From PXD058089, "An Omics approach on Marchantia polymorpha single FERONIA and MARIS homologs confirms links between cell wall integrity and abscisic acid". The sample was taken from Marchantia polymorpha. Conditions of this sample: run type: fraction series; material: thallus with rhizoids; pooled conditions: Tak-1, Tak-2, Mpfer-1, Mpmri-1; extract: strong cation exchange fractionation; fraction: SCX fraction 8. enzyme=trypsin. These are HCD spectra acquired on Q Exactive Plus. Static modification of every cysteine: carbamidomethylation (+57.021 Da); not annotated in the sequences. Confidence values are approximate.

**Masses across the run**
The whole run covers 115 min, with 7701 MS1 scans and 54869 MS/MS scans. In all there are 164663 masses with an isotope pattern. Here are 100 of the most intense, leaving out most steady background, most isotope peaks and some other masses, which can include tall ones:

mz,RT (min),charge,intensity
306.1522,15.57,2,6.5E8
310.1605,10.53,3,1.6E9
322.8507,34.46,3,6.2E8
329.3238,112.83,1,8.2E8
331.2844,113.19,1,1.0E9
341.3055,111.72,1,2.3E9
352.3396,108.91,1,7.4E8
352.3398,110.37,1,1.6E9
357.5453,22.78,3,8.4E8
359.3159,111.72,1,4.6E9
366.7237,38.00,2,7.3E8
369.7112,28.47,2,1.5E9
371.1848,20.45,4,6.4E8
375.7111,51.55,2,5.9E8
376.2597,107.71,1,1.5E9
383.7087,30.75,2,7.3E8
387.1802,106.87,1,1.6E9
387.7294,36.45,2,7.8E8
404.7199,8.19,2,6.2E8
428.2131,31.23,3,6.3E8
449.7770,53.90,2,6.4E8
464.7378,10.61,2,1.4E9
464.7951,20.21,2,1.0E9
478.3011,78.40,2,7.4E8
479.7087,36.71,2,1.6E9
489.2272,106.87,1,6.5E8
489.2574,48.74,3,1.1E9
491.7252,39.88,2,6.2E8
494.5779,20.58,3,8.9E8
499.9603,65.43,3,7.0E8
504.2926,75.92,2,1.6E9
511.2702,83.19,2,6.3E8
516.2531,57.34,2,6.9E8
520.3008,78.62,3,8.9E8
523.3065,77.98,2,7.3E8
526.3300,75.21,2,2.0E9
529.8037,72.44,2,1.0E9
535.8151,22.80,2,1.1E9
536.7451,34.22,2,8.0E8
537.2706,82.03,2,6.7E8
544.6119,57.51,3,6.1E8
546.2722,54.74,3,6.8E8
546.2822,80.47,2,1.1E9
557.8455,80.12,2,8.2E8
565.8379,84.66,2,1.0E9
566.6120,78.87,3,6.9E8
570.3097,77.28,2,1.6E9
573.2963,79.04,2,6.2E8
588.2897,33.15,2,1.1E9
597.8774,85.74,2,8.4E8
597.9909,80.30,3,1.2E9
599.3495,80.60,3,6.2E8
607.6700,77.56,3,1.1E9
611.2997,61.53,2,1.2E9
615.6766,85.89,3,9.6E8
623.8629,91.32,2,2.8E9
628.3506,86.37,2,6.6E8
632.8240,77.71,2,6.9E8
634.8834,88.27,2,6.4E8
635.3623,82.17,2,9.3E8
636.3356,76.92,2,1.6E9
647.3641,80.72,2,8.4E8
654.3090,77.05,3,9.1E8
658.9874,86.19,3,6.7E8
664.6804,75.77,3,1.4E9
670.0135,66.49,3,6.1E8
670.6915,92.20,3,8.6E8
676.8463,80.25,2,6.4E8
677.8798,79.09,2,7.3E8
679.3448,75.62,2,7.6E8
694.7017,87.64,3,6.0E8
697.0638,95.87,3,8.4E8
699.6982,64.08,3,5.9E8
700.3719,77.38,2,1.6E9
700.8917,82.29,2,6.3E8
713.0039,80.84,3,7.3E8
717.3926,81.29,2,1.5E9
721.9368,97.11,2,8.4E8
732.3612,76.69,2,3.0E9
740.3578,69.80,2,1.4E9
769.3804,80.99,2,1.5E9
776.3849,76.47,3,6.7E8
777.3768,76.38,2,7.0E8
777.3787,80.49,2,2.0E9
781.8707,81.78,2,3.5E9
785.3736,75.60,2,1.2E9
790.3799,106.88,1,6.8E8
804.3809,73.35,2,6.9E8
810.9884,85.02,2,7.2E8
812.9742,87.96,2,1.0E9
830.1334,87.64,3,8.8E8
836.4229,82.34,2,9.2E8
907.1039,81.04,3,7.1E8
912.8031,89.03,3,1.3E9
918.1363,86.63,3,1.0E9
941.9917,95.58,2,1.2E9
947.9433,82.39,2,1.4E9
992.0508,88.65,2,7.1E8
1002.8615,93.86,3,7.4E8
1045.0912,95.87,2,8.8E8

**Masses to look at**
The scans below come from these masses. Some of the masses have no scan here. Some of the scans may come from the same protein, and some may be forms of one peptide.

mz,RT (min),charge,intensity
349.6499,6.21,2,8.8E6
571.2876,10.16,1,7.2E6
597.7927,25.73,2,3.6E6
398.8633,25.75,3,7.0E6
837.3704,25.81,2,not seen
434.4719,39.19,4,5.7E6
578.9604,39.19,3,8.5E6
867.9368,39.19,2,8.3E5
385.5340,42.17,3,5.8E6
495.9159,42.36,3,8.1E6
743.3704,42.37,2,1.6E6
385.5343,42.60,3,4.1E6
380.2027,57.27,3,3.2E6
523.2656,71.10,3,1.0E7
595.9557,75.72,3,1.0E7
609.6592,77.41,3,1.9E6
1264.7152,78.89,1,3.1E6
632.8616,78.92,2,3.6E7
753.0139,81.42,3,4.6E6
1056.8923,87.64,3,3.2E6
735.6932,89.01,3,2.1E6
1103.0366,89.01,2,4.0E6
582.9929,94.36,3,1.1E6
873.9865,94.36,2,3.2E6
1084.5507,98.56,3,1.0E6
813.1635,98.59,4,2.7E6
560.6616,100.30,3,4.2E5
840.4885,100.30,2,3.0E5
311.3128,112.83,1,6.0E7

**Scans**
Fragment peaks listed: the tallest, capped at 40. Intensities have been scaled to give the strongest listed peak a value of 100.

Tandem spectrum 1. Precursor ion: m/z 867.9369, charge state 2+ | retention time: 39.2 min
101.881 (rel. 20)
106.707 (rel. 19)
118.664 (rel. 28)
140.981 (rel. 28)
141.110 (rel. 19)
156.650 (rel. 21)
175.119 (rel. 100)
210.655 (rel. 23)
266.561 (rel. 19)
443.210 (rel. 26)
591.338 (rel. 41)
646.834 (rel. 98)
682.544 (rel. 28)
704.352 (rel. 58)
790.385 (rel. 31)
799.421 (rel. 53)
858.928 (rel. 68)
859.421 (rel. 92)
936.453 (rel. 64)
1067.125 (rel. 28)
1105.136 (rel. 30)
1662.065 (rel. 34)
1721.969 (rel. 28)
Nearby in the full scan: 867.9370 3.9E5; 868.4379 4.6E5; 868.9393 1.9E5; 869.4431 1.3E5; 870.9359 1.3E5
Candidate sequences: {"VVEDLKDESEPYRR": "90%"}
Explained peaks: 175.119 y1 +R, 591.338 y4 +PYR, 936.453 y7 +ESE, 646.834 y10++ +LKD, 704.352 y11++ +D, 443.210 b4, 799.421 b7 +LKD, 790.385 y6-NH3, 858.928 precursor-H2O++, 859.421 precursor-NH3++

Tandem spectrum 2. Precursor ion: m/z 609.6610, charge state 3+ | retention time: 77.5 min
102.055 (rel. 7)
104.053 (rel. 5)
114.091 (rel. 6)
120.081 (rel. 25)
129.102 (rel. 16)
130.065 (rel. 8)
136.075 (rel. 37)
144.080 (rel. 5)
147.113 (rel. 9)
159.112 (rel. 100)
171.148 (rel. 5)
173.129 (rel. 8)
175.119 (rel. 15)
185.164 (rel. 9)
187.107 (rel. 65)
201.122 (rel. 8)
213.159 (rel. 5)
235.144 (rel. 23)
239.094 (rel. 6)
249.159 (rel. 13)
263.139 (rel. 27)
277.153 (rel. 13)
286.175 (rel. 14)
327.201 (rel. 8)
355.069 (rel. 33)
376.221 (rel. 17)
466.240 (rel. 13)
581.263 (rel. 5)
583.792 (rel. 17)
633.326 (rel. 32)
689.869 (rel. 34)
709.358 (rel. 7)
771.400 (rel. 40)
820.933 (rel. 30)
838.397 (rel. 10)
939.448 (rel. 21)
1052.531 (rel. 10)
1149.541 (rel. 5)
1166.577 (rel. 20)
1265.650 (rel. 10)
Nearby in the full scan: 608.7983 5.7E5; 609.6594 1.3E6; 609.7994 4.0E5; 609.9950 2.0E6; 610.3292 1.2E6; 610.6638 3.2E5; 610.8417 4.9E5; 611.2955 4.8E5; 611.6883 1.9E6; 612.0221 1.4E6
Candidate sequences: {"SVVYLVNLTEKDYQR": "99%"}
Explained peaks: 175.119 y1 +R, 466.240 y3 +YQ, 581.263 y4 +D, 709.358 y5 +K, 838.397 y6 +E, 939.448 y7 +T, 1052.531 y8 +L, 1166.577 y9 +N, 583.792 y9++, 1265.650 y10 +V, 633.326 y10++, 689.869 y11++ +L, 771.400 y12++ +Y, 820.933 y13++ +V, 187.107 b2 +SV, 286.175 b3 +V, 1149.541 y9-NH3, 159.112 a2, 185.164 internal LV-CO, 213.159 internal LV, 235.144 internal VY-CO, 249.159 internal YL-CO, 263.139 internal VY, 277.153 internal YL, 327.201 internal LVN, 376.221 internal VYL, 102.055 imm(E), 136.075 imm(Y)

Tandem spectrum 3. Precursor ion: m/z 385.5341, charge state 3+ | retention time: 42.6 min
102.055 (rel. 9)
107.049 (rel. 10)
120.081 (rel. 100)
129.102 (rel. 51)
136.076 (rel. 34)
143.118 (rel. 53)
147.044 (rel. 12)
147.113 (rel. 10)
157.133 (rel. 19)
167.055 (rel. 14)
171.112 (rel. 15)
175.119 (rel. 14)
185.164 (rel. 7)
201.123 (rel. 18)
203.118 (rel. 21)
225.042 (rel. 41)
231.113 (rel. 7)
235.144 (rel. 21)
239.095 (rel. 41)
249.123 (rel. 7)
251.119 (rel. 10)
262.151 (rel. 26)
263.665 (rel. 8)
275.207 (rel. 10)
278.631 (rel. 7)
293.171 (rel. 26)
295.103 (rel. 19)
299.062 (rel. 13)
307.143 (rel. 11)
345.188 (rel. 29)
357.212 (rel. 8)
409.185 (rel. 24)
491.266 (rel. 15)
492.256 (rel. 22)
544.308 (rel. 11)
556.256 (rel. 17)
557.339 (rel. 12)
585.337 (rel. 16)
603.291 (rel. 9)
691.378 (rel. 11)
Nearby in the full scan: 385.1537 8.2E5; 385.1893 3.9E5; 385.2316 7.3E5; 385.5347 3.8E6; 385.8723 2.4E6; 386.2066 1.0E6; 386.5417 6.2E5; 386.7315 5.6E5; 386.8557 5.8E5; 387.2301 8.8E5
Candidate sequences: {"LKDLEFM(+15.99)SR": "98%"}
Explained peaks: 175.119 y1 +R, 262.151 y2 +S, 409.185 y3 +M(+15.99), 556.256 y4 +F, 278.631 y4++, 357.212 b3 +LKD, 345.188 y3-CH4SO, 492.256 y4-CH4SO, 102.055 imm(E), 120.081 imm(F)

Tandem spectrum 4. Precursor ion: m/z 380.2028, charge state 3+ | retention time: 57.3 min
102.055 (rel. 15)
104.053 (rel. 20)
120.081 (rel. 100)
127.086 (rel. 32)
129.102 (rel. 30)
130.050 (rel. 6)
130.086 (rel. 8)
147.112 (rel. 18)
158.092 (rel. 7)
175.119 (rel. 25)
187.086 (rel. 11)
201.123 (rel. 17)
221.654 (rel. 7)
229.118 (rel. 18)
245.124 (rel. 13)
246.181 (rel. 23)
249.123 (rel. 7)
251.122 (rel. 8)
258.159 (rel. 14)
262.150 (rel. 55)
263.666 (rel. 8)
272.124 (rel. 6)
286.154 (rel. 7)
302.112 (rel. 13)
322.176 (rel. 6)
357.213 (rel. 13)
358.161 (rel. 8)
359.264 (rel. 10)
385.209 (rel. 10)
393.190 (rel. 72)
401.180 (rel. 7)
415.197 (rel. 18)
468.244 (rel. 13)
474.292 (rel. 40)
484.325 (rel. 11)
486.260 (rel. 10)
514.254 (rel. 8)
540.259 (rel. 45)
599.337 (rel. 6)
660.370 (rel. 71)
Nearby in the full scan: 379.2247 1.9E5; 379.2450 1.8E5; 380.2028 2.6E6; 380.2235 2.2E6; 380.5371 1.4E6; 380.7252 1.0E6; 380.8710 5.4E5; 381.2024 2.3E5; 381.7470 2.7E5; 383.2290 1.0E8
Compared with scan 3, this peptide measures about 15.99 Da lighter. Shared peaks include that scan's b3, y1 and y2. Shifted by that mass: that scan's y3 to 393.190, y4 to 540.259.
Candidate sequences: {"LKDLEFMSR": "98%"}
Explained peaks: 175.119 y1 +R, 262.150 y2 +S, 393.190 y3 +M, 540.259 y4 +F, 357.213 b3 +LKD, 599.337 b5 +LE, 158.092 y1-NH3, 245.124 y2-NH3, 201.123 internal DL-CO, 229.118 internal DL, 358.161 internal DLE, 102.055 imm(E), 104.053 imm(M), 120.081 imm(F)

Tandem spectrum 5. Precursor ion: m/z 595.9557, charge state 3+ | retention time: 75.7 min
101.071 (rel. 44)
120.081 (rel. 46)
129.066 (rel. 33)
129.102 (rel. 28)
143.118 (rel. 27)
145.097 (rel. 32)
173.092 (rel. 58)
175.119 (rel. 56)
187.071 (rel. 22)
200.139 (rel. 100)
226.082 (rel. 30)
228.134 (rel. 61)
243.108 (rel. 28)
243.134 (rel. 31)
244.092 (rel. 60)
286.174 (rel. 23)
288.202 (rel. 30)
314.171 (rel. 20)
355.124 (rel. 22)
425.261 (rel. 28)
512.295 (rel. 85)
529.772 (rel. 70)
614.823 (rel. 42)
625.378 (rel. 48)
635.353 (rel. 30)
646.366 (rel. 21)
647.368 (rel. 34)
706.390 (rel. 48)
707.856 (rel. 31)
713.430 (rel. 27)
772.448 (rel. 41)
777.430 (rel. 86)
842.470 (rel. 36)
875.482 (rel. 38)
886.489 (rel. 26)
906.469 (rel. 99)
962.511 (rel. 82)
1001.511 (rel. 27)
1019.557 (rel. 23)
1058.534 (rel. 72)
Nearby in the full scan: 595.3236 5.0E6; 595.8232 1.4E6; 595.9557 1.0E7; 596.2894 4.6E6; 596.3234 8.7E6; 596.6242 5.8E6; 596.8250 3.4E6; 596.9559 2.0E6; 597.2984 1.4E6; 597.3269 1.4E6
Candidate sequences: {"GANEGEGLGN(+0.98)NFLSHIR": "90%", "GANEGEGLGNN(+0.98)FLSHIR": "10%"}
Explained peaks, assuming the first: 175.119 y1 +R, 288.202 y2 +I, 425.261 y3 +H, 512.295 y4 +S, 625.378 y5 +L, 772.448 y6 +F, 886.489 y7 +N, 1001.511 y8 +N(+0.98), 1058.534 y9 +G, 529.772 y9++, 614.823 y11++ +GL, 707.856 y13++ +GE, 129.066 b2 +GA, 243.108 b3 +N, 226.082 b3-NH3, 355.124 b4-NH3, 101.071 a2, 187.071 internal EG, 228.134 internal GLG, 244.092 internal NE, 120.081 imm(F)

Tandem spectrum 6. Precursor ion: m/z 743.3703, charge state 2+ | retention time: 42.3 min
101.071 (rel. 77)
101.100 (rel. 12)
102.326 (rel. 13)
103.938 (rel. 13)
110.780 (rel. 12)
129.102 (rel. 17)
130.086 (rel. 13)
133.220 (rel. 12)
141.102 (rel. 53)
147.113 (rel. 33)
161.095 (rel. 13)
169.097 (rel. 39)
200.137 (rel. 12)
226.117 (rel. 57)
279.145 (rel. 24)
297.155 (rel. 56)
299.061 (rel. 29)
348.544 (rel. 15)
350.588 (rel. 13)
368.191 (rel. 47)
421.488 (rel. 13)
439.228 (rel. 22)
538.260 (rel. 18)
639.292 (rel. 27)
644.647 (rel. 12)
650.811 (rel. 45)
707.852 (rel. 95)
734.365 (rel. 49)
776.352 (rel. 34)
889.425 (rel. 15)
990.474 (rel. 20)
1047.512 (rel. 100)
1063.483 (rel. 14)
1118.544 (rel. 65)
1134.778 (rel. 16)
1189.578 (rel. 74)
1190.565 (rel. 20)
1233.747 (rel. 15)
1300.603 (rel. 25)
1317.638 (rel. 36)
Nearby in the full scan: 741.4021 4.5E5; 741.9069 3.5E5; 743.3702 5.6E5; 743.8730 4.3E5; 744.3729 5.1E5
Candidate sequences: {"APQAAGTIHTDFEK": "99%"}
Explained peaks: 147.113 y1 +K, 538.260 y4 +DFE, 639.292 y5 +T, 776.352 y6 +H, 889.425 y7 +I, 990.474 y8 +T, 1047.512 y9 +G, 1118.544 y10 +A, 1189.578 y11 +A, 1317.638 y12 +Q, 707.852 y13++ +P, 169.097 b2 +AP, 297.155 b3 +Q, 368.191 b4 +A, 439.228 b5 +A, 129.102 y1-H2O, 130.086 y1-NH3, 1300.603 y12-NH3, 650.811 y12-NH3++, 279.145 b3-H2O, 141.102 a2, 734.365 precursor-H2O++, 226.117 internal PQ, 101.071 imm(Q)

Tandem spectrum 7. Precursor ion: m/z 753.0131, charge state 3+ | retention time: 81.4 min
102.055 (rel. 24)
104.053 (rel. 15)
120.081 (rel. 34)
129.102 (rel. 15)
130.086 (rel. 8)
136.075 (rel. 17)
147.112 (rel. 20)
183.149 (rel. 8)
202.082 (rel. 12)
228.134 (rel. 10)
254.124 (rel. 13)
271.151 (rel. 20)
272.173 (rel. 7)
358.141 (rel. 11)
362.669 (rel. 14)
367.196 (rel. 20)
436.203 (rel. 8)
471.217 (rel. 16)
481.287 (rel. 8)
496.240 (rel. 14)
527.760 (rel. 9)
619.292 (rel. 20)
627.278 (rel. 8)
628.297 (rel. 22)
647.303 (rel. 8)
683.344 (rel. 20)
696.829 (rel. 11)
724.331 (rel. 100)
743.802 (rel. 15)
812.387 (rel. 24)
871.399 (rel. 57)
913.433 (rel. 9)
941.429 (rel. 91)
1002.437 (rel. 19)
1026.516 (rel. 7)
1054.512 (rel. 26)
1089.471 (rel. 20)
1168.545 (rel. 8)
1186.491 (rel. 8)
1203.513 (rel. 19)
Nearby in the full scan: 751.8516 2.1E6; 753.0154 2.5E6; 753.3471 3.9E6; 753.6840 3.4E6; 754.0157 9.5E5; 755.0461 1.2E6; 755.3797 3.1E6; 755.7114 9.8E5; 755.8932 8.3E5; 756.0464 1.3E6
Candidate sequences: {"NRPLSDEELNSMFPMEGYK": "99%"}
Explained peaks: 147.112 y1 +K, 367.196 y3 +GY, 496.240 y4 +E, 627.278 y5 +M, 724.331 y6 +P, 362.669 y6++, 871.399 y7 +F, 436.203 y7++, 1002.437 y8 +M, 1089.471 y9 +S, 1203.513 y10 +N, 271.151 b2 +NR, 481.287 b4 +PL, 683.344 b6 +SD, 812.387 b7 +E, 941.429 b8 +E, 471.217 b8++, 1054.512 b9 +L, 527.760 b9++, 1168.545 b10 +N, 628.297 b11++ +S, 129.102 y1-H2O, 130.086 y1-NH3, 1186.491 y10-NH3, 254.124 b2-NH3, 619.292 b11-H2O++, 913.433 a8, 1026.516 a9, 202.082 internal NS, 228.134 internal LN, 358.141 internal PME, 102.055 imm(E), 104.053 imm(M), 120.081 imm(F), 136.075 imm(Y)

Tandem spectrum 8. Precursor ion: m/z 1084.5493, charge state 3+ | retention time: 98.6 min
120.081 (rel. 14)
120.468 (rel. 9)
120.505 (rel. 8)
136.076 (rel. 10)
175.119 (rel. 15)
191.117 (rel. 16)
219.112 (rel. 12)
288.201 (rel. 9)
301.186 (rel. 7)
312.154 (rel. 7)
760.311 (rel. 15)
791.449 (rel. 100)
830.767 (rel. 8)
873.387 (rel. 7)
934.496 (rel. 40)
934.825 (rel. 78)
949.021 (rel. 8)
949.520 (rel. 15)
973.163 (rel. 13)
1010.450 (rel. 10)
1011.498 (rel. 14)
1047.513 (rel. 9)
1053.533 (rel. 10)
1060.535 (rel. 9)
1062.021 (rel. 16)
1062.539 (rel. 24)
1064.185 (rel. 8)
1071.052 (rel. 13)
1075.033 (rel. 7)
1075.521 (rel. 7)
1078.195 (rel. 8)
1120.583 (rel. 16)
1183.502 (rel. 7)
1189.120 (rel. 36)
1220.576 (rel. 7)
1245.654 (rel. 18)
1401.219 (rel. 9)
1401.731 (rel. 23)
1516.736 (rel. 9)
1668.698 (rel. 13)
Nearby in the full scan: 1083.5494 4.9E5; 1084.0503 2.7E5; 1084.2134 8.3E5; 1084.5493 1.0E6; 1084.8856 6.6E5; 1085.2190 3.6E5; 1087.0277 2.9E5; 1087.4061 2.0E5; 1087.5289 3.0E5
Candidate sequences: {"AFDDPDVIHVEDTVDPIRDLEVITQELR isolated at M+2": "90%"}
Explained peaks: 175.119 y1 +R, 288.201 y2 +L, 791.449 y13++, 949.021 y16++ +TVD, 1071.052 y18++ +ED, 1120.583 y19++ +V, 1189.120 y20++ +H, 1245.654 y21++ +I, 1401.219 y24++ +PDV, 219.112 b2 +AF, 760.311 b7, 873.387 b8 +I, 1010.450 b9 +H, 1062.539 y18-NH3++, 191.117 a2, 1078.195 precursor-NH3+++, 312.154 internal PDV, 120.081 imm(F), 949.520 y16++ M+1, 1401.731 y24++ M+1

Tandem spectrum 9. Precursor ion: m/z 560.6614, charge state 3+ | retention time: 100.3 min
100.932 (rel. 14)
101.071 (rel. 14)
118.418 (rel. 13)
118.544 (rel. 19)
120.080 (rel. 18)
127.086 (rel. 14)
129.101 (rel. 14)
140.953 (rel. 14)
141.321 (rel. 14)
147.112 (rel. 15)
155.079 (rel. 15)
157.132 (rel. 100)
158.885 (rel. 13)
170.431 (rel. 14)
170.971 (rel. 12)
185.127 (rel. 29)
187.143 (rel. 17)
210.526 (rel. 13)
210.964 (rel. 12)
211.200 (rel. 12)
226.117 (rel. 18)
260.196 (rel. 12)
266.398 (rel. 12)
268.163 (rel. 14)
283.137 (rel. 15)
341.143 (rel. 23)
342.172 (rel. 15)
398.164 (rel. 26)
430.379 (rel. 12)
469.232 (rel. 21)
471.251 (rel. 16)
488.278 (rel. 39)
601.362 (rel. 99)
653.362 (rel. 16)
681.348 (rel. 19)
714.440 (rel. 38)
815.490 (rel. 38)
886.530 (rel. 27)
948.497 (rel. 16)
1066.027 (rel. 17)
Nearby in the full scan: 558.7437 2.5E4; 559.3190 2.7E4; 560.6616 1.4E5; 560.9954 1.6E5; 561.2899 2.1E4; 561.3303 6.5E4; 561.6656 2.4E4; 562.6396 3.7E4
Candidate sequences: {"AIGPQDVLATLLNNLK": "99%"}
Explained peaks: 147.112 y1 +K, 260.196 y2 +L, 488.278 y4 +NN, 601.362 y5 +L, 714.440 y6 +L, 815.490 y7 +T, 886.530 y8 +A, 185.127 b2 +AI, 681.348 b7, 129.101 y1-H2O, 471.251 y4-NH3, 948.497 b10-H2O, 157.132 a2, 127.086 internal GP-CO, 155.079 internal GP, 226.117 internal PQ, 268.163 internal IGP, 283.137 internal GPQ, 341.143 internal PQD, 342.172 internal LNN, 398.164 internal GPQD, 101.071 imm(Q)

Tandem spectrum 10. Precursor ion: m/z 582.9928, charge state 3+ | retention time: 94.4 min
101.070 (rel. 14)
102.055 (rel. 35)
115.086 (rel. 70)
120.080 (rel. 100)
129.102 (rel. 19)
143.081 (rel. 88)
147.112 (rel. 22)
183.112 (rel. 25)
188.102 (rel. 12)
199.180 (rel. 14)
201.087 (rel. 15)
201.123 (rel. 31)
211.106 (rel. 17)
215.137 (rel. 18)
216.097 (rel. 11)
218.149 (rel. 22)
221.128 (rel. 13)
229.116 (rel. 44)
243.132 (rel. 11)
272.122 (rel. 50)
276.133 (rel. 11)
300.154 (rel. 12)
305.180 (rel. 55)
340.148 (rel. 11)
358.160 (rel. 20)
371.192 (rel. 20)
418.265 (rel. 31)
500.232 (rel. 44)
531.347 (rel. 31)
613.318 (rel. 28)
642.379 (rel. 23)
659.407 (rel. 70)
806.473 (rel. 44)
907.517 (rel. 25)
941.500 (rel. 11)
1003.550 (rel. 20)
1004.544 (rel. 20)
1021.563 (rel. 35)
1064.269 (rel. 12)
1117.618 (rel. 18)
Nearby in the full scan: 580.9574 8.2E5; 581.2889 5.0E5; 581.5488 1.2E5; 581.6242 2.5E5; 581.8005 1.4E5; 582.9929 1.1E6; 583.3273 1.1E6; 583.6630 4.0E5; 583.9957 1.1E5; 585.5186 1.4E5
Candidate sequences: {"AAEVEILNTFQLLSAK": "99%"}
Explained peaks: 147.112 y1 +K, 218.149 y2 +A, 305.180 y3 +S, 418.265 y4 +L, 531.347 y5 +L, 659.407 y6 +Q, 806.473 y7 +F, 907.517 y8 +T, 1021.563 y9 +N, 143.081 b2 +AA, 272.122 b3 +E, 371.192 b4 +V, 500.232 b5 +E, 613.318 b6 +I, 941.500 b9 +LNT, 129.102 y1-H2O, 201.123 y2-NH3, 642.379 y6-NH3, 1003.550 y9-H2O, 1004.544 y9-NH3, 1117.618 y10-NH3, 115.086 a2, 188.102 internal NT-CO, 201.087 internal AE, 211.106 internal EV-H2O, 215.137 internal EI-CO, 216.097 internal NT, 229.116 internal EV, 243.132 internal EI, 276.133 internal FQ, 300.154 internal AEV, 340.148 internal EVE-H2O, 358.160 internal EVE, 101.070 imm(Q), 102.055 imm(E), 120.080 imm(F)

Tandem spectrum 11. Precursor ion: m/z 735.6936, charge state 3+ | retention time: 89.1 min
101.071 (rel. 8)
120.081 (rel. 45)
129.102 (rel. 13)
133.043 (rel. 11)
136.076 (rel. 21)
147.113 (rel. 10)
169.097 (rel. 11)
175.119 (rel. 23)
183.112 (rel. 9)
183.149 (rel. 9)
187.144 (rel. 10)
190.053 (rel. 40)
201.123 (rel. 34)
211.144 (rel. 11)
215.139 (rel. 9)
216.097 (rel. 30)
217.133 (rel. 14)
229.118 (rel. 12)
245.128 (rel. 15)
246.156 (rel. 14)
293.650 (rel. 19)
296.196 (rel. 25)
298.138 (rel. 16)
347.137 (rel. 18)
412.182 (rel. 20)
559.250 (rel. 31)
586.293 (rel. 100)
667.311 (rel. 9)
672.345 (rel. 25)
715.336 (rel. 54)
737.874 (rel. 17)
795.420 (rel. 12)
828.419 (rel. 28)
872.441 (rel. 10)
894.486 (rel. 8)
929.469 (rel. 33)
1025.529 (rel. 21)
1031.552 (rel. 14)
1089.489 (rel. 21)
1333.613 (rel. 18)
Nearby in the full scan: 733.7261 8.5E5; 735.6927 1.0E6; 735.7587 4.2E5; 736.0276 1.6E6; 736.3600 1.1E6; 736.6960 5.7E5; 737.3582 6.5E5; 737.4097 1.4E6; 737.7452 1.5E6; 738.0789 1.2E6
Candidate sequences: {"LSIPAENFPFCTIEPNEAR": "99%"}
Explained peaks: 175.119 y1 +R, 246.156 y2 +A, 586.293 y5 +PNE, 293.650 y5++, 715.336 y6 +E, 828.419 y7 +I, 929.469 y8 +T, 1089.489 y9 +C, 1333.613 y11 +PF, 667.311 y11++, 201.123 b2 +LS, 183.112 b2-H2O, 296.196 b3-H2O, 169.097 internal PA, 183.149 internal IP-CO, 187.144 internal TI-CO, 211.144 internal IP, 215.139 internal TI, 217.133 internal FP-CO, 245.128 internal FP, 298.138 internal PAE, 412.182 internal PAEN, 559.250 internal PAENF, 120.081 imm(F), 133.043 imm(C(cam))

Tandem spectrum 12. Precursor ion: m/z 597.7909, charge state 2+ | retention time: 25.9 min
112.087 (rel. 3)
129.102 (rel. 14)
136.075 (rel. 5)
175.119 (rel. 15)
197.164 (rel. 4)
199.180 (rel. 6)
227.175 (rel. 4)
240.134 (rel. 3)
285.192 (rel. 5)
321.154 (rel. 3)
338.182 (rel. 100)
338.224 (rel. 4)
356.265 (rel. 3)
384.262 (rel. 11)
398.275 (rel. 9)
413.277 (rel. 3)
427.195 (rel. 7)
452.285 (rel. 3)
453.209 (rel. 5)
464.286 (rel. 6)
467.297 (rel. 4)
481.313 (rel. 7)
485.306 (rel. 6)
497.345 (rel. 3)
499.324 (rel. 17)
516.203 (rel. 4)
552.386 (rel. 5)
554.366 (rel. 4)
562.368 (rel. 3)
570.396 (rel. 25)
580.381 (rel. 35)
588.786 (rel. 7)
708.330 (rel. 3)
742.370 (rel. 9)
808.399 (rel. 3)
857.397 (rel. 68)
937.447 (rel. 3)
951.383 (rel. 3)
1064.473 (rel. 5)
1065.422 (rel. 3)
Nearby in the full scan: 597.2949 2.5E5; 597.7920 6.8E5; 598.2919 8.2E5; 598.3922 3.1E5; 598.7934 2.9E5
Candidate sequences: {"IIDREDDYR": "98%"}
Explained peaks: 175.119 y1 +R, 338.182 y2 +Y, 453.209 y3 +D, 427.195 y6++ +RED, 227.175 b2 +II, 742.370 b6, 857.397 b7 +D, 321.154 y2-NH3, 951.383 y7-NH3, 199.180 a2, 588.786 precursor-H2O++, 516.203 internal DRED, 112.087 imm(R-NH3), 136.075 imm(Y)

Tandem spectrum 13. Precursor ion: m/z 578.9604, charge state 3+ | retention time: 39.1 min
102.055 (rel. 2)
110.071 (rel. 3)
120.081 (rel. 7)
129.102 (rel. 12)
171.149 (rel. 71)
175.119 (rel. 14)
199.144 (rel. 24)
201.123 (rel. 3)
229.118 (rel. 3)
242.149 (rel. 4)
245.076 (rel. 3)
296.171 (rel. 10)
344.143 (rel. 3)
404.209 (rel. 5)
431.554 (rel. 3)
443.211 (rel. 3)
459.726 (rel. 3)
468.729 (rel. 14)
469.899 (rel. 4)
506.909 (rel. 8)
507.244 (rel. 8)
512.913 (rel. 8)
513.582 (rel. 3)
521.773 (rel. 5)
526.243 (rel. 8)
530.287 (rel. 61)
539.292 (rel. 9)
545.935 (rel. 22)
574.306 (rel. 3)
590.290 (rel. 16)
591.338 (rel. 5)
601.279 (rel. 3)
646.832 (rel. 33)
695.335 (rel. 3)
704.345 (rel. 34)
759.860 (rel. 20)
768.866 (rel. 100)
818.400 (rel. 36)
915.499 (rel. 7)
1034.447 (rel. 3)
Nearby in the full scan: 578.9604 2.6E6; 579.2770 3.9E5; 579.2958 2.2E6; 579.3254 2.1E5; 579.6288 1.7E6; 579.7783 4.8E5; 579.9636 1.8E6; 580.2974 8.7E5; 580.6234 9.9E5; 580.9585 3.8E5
Same neutral mass as scan 1, in a different charge state and at about the same time. The peaks in common include that scan's b4, y1, y4, y10++ and y11++.
Candidate sequences: {"VVEDLKDESEPYRR": "99%"}
Explained peaks: 175.119 y1 +R, 591.338 y4 +PYR, 296.171 y4++, 404.209 y6++ +SE, 468.729 y7++ +E, 526.243 y8++ +D, 590.290 y9++ +K, 646.832 y10++ +L, 704.345 y11++ +D, 469.899 y11+++, 768.866 y12++ +E, 512.913 y12+++, 818.400 y13++ +V, 545.935 y13+++, 199.144 b2 +VV, 443.211 b4 +ED, 574.306 y4-NH3, 459.726 y7-H2O++, 1034.447 y8-NH3, 695.335 y11-H2O++, 759.860 y12-H2O++, 171.149 a2, 201.123 internal VE-CO, 229.118 internal VE, 245.076 internal ED, 344.143 internal VED, 102.055 imm(E)

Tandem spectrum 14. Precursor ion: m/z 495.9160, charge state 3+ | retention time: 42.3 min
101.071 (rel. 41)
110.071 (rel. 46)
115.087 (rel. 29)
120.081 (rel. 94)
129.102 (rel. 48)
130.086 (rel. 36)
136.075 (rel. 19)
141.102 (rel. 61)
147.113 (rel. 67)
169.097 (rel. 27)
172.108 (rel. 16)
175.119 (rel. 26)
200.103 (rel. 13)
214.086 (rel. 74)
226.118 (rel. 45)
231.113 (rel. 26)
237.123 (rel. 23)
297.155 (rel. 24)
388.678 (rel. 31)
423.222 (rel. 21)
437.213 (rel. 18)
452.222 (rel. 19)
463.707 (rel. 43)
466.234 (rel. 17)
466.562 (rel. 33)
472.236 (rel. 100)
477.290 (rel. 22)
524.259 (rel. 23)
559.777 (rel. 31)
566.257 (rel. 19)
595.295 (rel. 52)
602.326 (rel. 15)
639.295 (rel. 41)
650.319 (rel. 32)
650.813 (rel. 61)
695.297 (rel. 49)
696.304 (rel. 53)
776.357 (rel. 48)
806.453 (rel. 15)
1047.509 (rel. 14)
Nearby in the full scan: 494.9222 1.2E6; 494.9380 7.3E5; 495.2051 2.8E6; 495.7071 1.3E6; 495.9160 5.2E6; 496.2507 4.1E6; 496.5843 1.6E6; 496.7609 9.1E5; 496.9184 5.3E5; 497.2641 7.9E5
The same neutral mass as scan 6, in a different charge state and at about the same time. The peaks in common include scan 6's b2, b3, y1, y5, y6 and y9.
Candidate sequences: {"APQAAGTIHTDFEK": "99%"}
Explained peaks: 147.113 y1 +K, 423.222 y3 +FE, 639.295 y5 +TD, 776.357 y6 +H, 388.678 y6++, 1047.509 y9 +GTI, 524.259 y9++, 559.777 y10++ +A, 595.295 y11++ +A, 472.236 y13+++ +PQ, 169.097 b2 +AP, 297.155 b3 +Q, 129.102 y1-H2O, 130.086 y1-NH3, 650.319 y12-H2O++, 650.813 y12-NH3++, 466.234 b10-NH3++, 141.102 a2, 172.108 internal QA-CO, 200.103 internal QA, 226.118 internal PQ, 101.071 imm(Q), 110.071 imm(H), 120.081 imm(F)

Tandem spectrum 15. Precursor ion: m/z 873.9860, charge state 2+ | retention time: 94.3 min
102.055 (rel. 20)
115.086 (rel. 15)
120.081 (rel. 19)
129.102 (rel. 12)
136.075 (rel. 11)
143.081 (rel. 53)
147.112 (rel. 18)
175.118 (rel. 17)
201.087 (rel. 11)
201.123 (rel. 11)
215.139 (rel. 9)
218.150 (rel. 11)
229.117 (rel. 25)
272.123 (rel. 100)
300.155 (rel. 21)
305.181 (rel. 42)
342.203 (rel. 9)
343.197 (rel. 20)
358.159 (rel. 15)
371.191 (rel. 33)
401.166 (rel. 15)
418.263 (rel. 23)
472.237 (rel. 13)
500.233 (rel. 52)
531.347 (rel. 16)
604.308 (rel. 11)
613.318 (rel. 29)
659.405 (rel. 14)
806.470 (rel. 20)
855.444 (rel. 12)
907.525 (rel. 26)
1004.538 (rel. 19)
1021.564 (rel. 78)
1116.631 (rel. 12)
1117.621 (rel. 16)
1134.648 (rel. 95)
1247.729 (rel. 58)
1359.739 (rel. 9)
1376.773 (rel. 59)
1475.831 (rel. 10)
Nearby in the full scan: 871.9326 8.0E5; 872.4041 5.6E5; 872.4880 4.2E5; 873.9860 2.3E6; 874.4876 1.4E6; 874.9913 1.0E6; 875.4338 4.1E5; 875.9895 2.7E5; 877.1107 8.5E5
The same neutral mass as scan 10, at another charge and at about the same time. Recurring here: that scan's y2, y3, y4, y5, y6, y7, y8 and y9.
Candidate sequences: {"AAEVEILNTFQLLSAK": "99%"}
Explained peaks: 147.112 y1 +K, 218.150 y2 +A, 305.181 y3 +S, 418.263 y4 +L, 531.347 y5 +L, 659.405 y6 +Q, 806.470 y7 +F, 907.525 y8 +T, 1021.564 y9 +N, 1134.648 y10 +L, 1247.729 y11 +I, 1376.773 y12 +E, 1475.831 y13 +V, 143.081 b2 +AA, 272.123 b3 +E, 371.191 b4 +V, 500.233 b5 +E, 613.318 b6 +I, 129.102 y1-H2O, 201.123 y2-NH3, 1004.538 y9-NH3, 1116.631 y10-H2O, 1117.621 y10-NH3, 1359.739 y12-NH3, 115.086 a2, 343.197 a4, 472.237 a5, 201.087 internal AE, 229.117 internal EV, 300.155 internal AEV, 342.203 internal VEI, 358.159 internal EVE, 102.055 imm(E), 120.081 imm(F)

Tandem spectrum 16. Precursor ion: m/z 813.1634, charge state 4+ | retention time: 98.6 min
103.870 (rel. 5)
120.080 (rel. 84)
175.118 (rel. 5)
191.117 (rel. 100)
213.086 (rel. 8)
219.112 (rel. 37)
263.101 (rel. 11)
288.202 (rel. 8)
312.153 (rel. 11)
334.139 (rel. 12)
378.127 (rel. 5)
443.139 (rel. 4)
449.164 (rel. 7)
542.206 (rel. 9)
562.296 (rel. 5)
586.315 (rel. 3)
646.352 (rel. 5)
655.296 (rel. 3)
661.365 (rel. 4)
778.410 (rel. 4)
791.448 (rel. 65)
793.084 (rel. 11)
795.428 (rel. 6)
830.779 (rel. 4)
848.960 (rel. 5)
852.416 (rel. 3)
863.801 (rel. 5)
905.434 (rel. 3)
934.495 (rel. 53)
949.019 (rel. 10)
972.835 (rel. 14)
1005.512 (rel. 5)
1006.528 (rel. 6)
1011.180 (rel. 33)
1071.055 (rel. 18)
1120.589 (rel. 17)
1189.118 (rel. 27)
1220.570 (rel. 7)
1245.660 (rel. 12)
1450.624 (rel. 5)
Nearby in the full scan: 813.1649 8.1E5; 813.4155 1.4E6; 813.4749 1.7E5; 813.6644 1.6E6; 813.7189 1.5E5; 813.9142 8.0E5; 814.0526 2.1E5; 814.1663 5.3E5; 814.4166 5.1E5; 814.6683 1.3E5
Candidate sequences: {"AFDDPDVIHVEDTVDPIRDLEVITQELR": "99%"}
Explained peaks: 175.118 y1 +R, 288.202 y2 +L, 646.352 y5 +TQE, 791.448 y13++, 848.960 y14++ +D, 949.019 y16++ +TV, 1006.528 y17++ +D, 1071.055 y18++ +E, 1120.589 y19++ +V, 1189.118 y20++ +H, 793.084 y20+++, 1245.660 y21++ +I, 830.779 y21+++, 863.801 y22+++ +V, 934.495 y24+++ +PD, 972.835 y25+++ +D, 1011.180 y26+++ +D, 219.112 b2 +AF, 334.139 b3 +D, 449.164 b4 +D, 1220.570 b11-H2O, 191.117 a2, 213.086 internal DP, 263.101 internal FD, 312.153 internal PDV, 378.127 internal FDD, 443.139 internal DDPD, 562.296 internal PDVIH, 661.365 internal PDVIHV, 120.080 imm(F)

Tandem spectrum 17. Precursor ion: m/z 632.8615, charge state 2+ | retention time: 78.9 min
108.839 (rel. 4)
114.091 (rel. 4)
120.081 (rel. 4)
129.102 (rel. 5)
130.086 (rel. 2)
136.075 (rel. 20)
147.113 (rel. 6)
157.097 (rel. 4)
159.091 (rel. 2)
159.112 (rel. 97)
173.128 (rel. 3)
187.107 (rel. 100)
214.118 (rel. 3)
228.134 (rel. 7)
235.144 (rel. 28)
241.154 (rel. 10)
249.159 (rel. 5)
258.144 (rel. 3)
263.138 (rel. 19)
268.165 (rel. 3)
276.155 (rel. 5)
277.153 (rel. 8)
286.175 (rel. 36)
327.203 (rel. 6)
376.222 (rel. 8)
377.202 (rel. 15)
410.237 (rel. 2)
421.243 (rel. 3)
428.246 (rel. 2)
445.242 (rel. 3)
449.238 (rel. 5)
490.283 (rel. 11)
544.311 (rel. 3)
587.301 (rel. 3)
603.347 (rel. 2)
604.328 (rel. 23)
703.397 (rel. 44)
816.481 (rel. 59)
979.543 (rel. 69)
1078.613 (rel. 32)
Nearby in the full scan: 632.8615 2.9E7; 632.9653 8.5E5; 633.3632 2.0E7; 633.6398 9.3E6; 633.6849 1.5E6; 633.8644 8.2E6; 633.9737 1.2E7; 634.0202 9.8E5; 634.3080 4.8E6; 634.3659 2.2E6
Against scan 2, this peptide measures about 562.25 Da lighter. The peaks in common include that scan's b2 and b3. Shifted by that mass: scan 2's y7 to 377.202 (y3 here), y8 to 490.283 (y4 here), y9 to 604.328 (y5 here), y10 to 703.397 (y6 here).
Candidate sequences: {"SVVYLVNLTEK": "99%"}
Explained peaks: 147.113 y1 +K, 276.155 y2 +E, 377.202 y3 +T, 490.283 y4 +L, 604.328 y5 +N, 703.397 y6 +V, 816.481 y7 +L, 979.543 y8 +Y, 1078.613 y9 +V, 187.107 b2 +SV, 286.175 b3 +V, 449.238 b4 +Y, 129.102 y1-H2O, 130.086 y1-NH3, 258.144 y2-H2O, 587.301 y5-NH3, 268.165 b3-H2O, 544.311 b5-H2O, 159.112 a2, 421.243 a4, 214.118 internal VN, 228.134 internal NL, 235.144 internal VY-CO, 249.159 internal YL-CO, 263.138 internal VY, 277.153 internal YL, 327.203 internal LVN, 376.222 internal VYL, 428.246 internal VNLT, 136.075 imm(Y)

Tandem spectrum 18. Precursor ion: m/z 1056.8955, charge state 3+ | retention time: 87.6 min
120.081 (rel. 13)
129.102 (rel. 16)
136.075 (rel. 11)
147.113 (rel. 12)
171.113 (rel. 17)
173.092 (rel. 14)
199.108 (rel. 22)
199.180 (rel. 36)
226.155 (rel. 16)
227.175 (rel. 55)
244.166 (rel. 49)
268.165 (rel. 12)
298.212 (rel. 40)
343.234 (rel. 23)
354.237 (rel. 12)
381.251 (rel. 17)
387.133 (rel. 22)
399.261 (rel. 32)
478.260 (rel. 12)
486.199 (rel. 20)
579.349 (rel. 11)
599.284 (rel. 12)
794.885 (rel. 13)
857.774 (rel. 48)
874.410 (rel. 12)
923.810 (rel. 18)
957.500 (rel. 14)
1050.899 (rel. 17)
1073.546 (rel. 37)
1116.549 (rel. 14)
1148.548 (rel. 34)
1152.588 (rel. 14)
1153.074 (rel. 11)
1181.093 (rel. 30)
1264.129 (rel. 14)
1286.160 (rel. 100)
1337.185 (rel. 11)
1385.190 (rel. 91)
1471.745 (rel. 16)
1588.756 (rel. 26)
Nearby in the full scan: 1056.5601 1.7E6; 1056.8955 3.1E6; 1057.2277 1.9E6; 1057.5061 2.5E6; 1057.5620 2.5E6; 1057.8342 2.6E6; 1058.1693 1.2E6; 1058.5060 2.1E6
Candidate sequences: {"LLATPTPLGGTPLYAIPEEDRTQQFDVPK isolated at M+1": "90%"}
Explained peaks: 147.113 y1 +K, 244.166 y2 +P, 343.234 y3 +V, 1588.756 y13, 794.885 y13++, 1073.546 y18++, 1152.588 y20++ +GT, 1181.093 y21++ +G, 1286.160 y23++ +PL, 227.175 b2 +LL, 298.212 b3 +A, 399.261 b4 +T, 129.102 y1-H2O, 226.155 y2-H2O, 381.251 b4-H2O, 579.349 b6-H2O, 199.180 a2, 171.113 internal LG, 173.092 internal AT, 199.108 internal TP, 268.165 internal PLG, 120.081 imm(F), 136.075 imm(Y)

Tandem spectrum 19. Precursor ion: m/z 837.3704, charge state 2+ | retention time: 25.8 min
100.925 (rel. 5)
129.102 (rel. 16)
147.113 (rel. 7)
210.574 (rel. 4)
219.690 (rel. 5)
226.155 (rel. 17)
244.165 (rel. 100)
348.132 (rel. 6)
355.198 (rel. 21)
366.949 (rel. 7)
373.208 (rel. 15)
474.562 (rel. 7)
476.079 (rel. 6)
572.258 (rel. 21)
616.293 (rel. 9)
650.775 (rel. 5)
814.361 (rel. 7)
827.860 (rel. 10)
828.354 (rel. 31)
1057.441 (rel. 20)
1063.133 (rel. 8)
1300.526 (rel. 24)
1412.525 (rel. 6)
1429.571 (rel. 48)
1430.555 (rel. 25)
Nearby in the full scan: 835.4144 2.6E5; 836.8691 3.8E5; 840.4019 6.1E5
Candidate sequences: {"NRWDQNQDQDEPK isolated at M+1": "99%"}
Explained peaks: 147.113 y1 +K, 244.165 y2 +P, 373.208 y3 +E, 616.293 y5 +QD, 572.258 b4, 814.361 b6 +QN, 1057.441 b8 +QD, 1300.526 b10 +QD, 650.775 b10++, 1429.571 b11 +E, 129.102 y1-H2O, 226.155 y2-H2O, 355.198 y3-H2O, 827.860 precursor-H2O++, 828.354 precursor-NH3++

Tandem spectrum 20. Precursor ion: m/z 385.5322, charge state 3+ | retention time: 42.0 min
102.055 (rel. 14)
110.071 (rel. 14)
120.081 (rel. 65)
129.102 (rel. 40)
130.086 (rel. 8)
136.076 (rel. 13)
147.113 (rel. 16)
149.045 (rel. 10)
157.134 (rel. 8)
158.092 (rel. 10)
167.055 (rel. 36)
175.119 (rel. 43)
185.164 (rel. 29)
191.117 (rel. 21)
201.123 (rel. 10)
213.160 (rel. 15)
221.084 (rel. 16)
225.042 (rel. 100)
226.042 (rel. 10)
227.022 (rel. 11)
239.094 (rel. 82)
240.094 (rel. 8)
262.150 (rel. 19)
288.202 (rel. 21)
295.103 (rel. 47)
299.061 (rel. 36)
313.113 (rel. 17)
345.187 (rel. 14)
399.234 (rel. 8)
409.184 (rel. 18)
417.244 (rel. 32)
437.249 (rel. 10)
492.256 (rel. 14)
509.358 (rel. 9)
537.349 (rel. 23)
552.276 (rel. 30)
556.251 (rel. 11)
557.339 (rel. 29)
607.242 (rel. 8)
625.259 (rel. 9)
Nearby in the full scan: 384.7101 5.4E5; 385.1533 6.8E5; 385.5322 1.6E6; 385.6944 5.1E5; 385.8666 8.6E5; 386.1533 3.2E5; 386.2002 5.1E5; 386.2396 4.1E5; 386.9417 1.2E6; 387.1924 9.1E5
Candidate sequences: {"HTVDDGLELR": "80%", "LKDLEFM(+15.99)SR": "10%"}
Explained peaks, assuming the first: 175.119 y1 +R, 288.202 y2 +L, 417.244 y3 +E, 625.259 b6, 158.092 y1-NH3, 399.234 y3-H2O, 607.242 b6-H2O, 102.055 imm(E), 110.071 imm(H)

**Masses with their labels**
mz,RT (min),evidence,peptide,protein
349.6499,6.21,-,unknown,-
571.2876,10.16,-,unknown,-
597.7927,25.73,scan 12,IIDREDDYR,Obg-like ATPase 1 (A0A176VJC2)
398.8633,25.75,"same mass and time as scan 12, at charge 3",IIDREDDYR,Obg-like ATPase 1 (A0A176VJC2)
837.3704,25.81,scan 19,NRWDQNQDQDEPK isolated at M+1,Obg-like ATPase 1 (A0A176VJC2)
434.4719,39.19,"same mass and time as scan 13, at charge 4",VVEDLKDESEPYRR,Obg-like ATPase 1 (A0A176VJC2)
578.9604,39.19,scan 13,VVEDLKDESEPYRR,Obg-like ATPase 1 (A0A176VJC2)
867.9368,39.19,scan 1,VVEDLKDESEPYRR,Obg-like ATPase 1 (A0A176VJC2)
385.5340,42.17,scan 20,HTVDDGLELR (uncertain),"Cullin-associated NEDD8-dissociated protein 1 (A0AAF6AKQ6), if the peptide is right"
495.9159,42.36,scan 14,APQAAGTIHTDFEK,Obg-like ATPase 1 (A0A176VJC2)
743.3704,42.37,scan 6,APQAAGTIHTDFEK,Obg-like ATPase 1 (A0A176VJC2)
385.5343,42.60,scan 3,LKDLEFM(+15.99)SR,Obg-like ATPase 1 (A0A176VJC2)
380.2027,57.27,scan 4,LKDLEFMSR,Obg-like ATPase 1 (A0A176VJC2)
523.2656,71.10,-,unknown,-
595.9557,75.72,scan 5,GANEGEGLGN(+0.98)NFLSHIR (site uncertain),Obg-like ATPase 1 (A0A176VJC2)
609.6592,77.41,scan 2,SVVYLVNLTEKDYQR,Obg-like ATPase 1 (A0A176VJC2)
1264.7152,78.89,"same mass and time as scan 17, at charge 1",SVVYLVNLTEK,Obg-like ATPase 1 (A0A176VJC2)
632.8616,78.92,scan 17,SVVYLVNLTEK,Obg-like ATPase 1 (A0A176VJC2)
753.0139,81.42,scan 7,NRPLSDEELNSMFPMEGYK,Obg-like ATPase 1 (A0A176VJC2)
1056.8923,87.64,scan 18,LLATPTPLGGTPLYAIPEEDRTQQFDVPK isolated at M+1,Obg-like ATPase 1 (A0A176VJC2)
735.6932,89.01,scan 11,LSIPAENFPFCTIEPNEAR,Obg-like ATPase 1 (A0A176VJC2)
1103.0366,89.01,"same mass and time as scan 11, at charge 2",LSIPAENFPFCTIEPNEAR,Obg-like ATPase 1 (A0A176VJC2)
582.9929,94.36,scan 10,AAEVEILNTFQLLSAK,Obg-like ATPase 1 (A0A176VJC2)
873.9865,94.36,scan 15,AAEVEILNTFQLLSAK,Obg-like ATPase 1 (A0A176VJC2)
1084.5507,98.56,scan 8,AFDDPDVIHVEDTVDPIRDLEVITQELR isolated at M+2,Obg-like ATPase 1 (A0A176VJC2)
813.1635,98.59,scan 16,AFDDPDVIHVEDTVDPIRDLEVITQELR,Obg-like ATPase 1 (A0A176VJC2)
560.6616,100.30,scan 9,AIGPQDVLATLLNNLK,Obg-like ATPase 1 (A0A176VJC2)
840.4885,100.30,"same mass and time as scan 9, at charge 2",AIGPQDVLATLLNNLK,Obg-like ATPase 1 (A0A176VJC2)
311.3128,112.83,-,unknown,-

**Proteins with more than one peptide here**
- Scans 1, 2, 3, 4, 5, 6, 7, 8, 9, 10, 11, 12, 13, 14, 15, 16, 17, 18 and 19: 14 peptides of Obg-like ATPase 1 (AXG93_4905s1210, A0A176VJC2). These scans cover residues 100-108, 200-212, 372-390, 408-436, 831-844, 1066-1081, 1447-1465, 1501-1517, 1528-1564, 1608-1638 and 1726-1739 of its 1794 residues.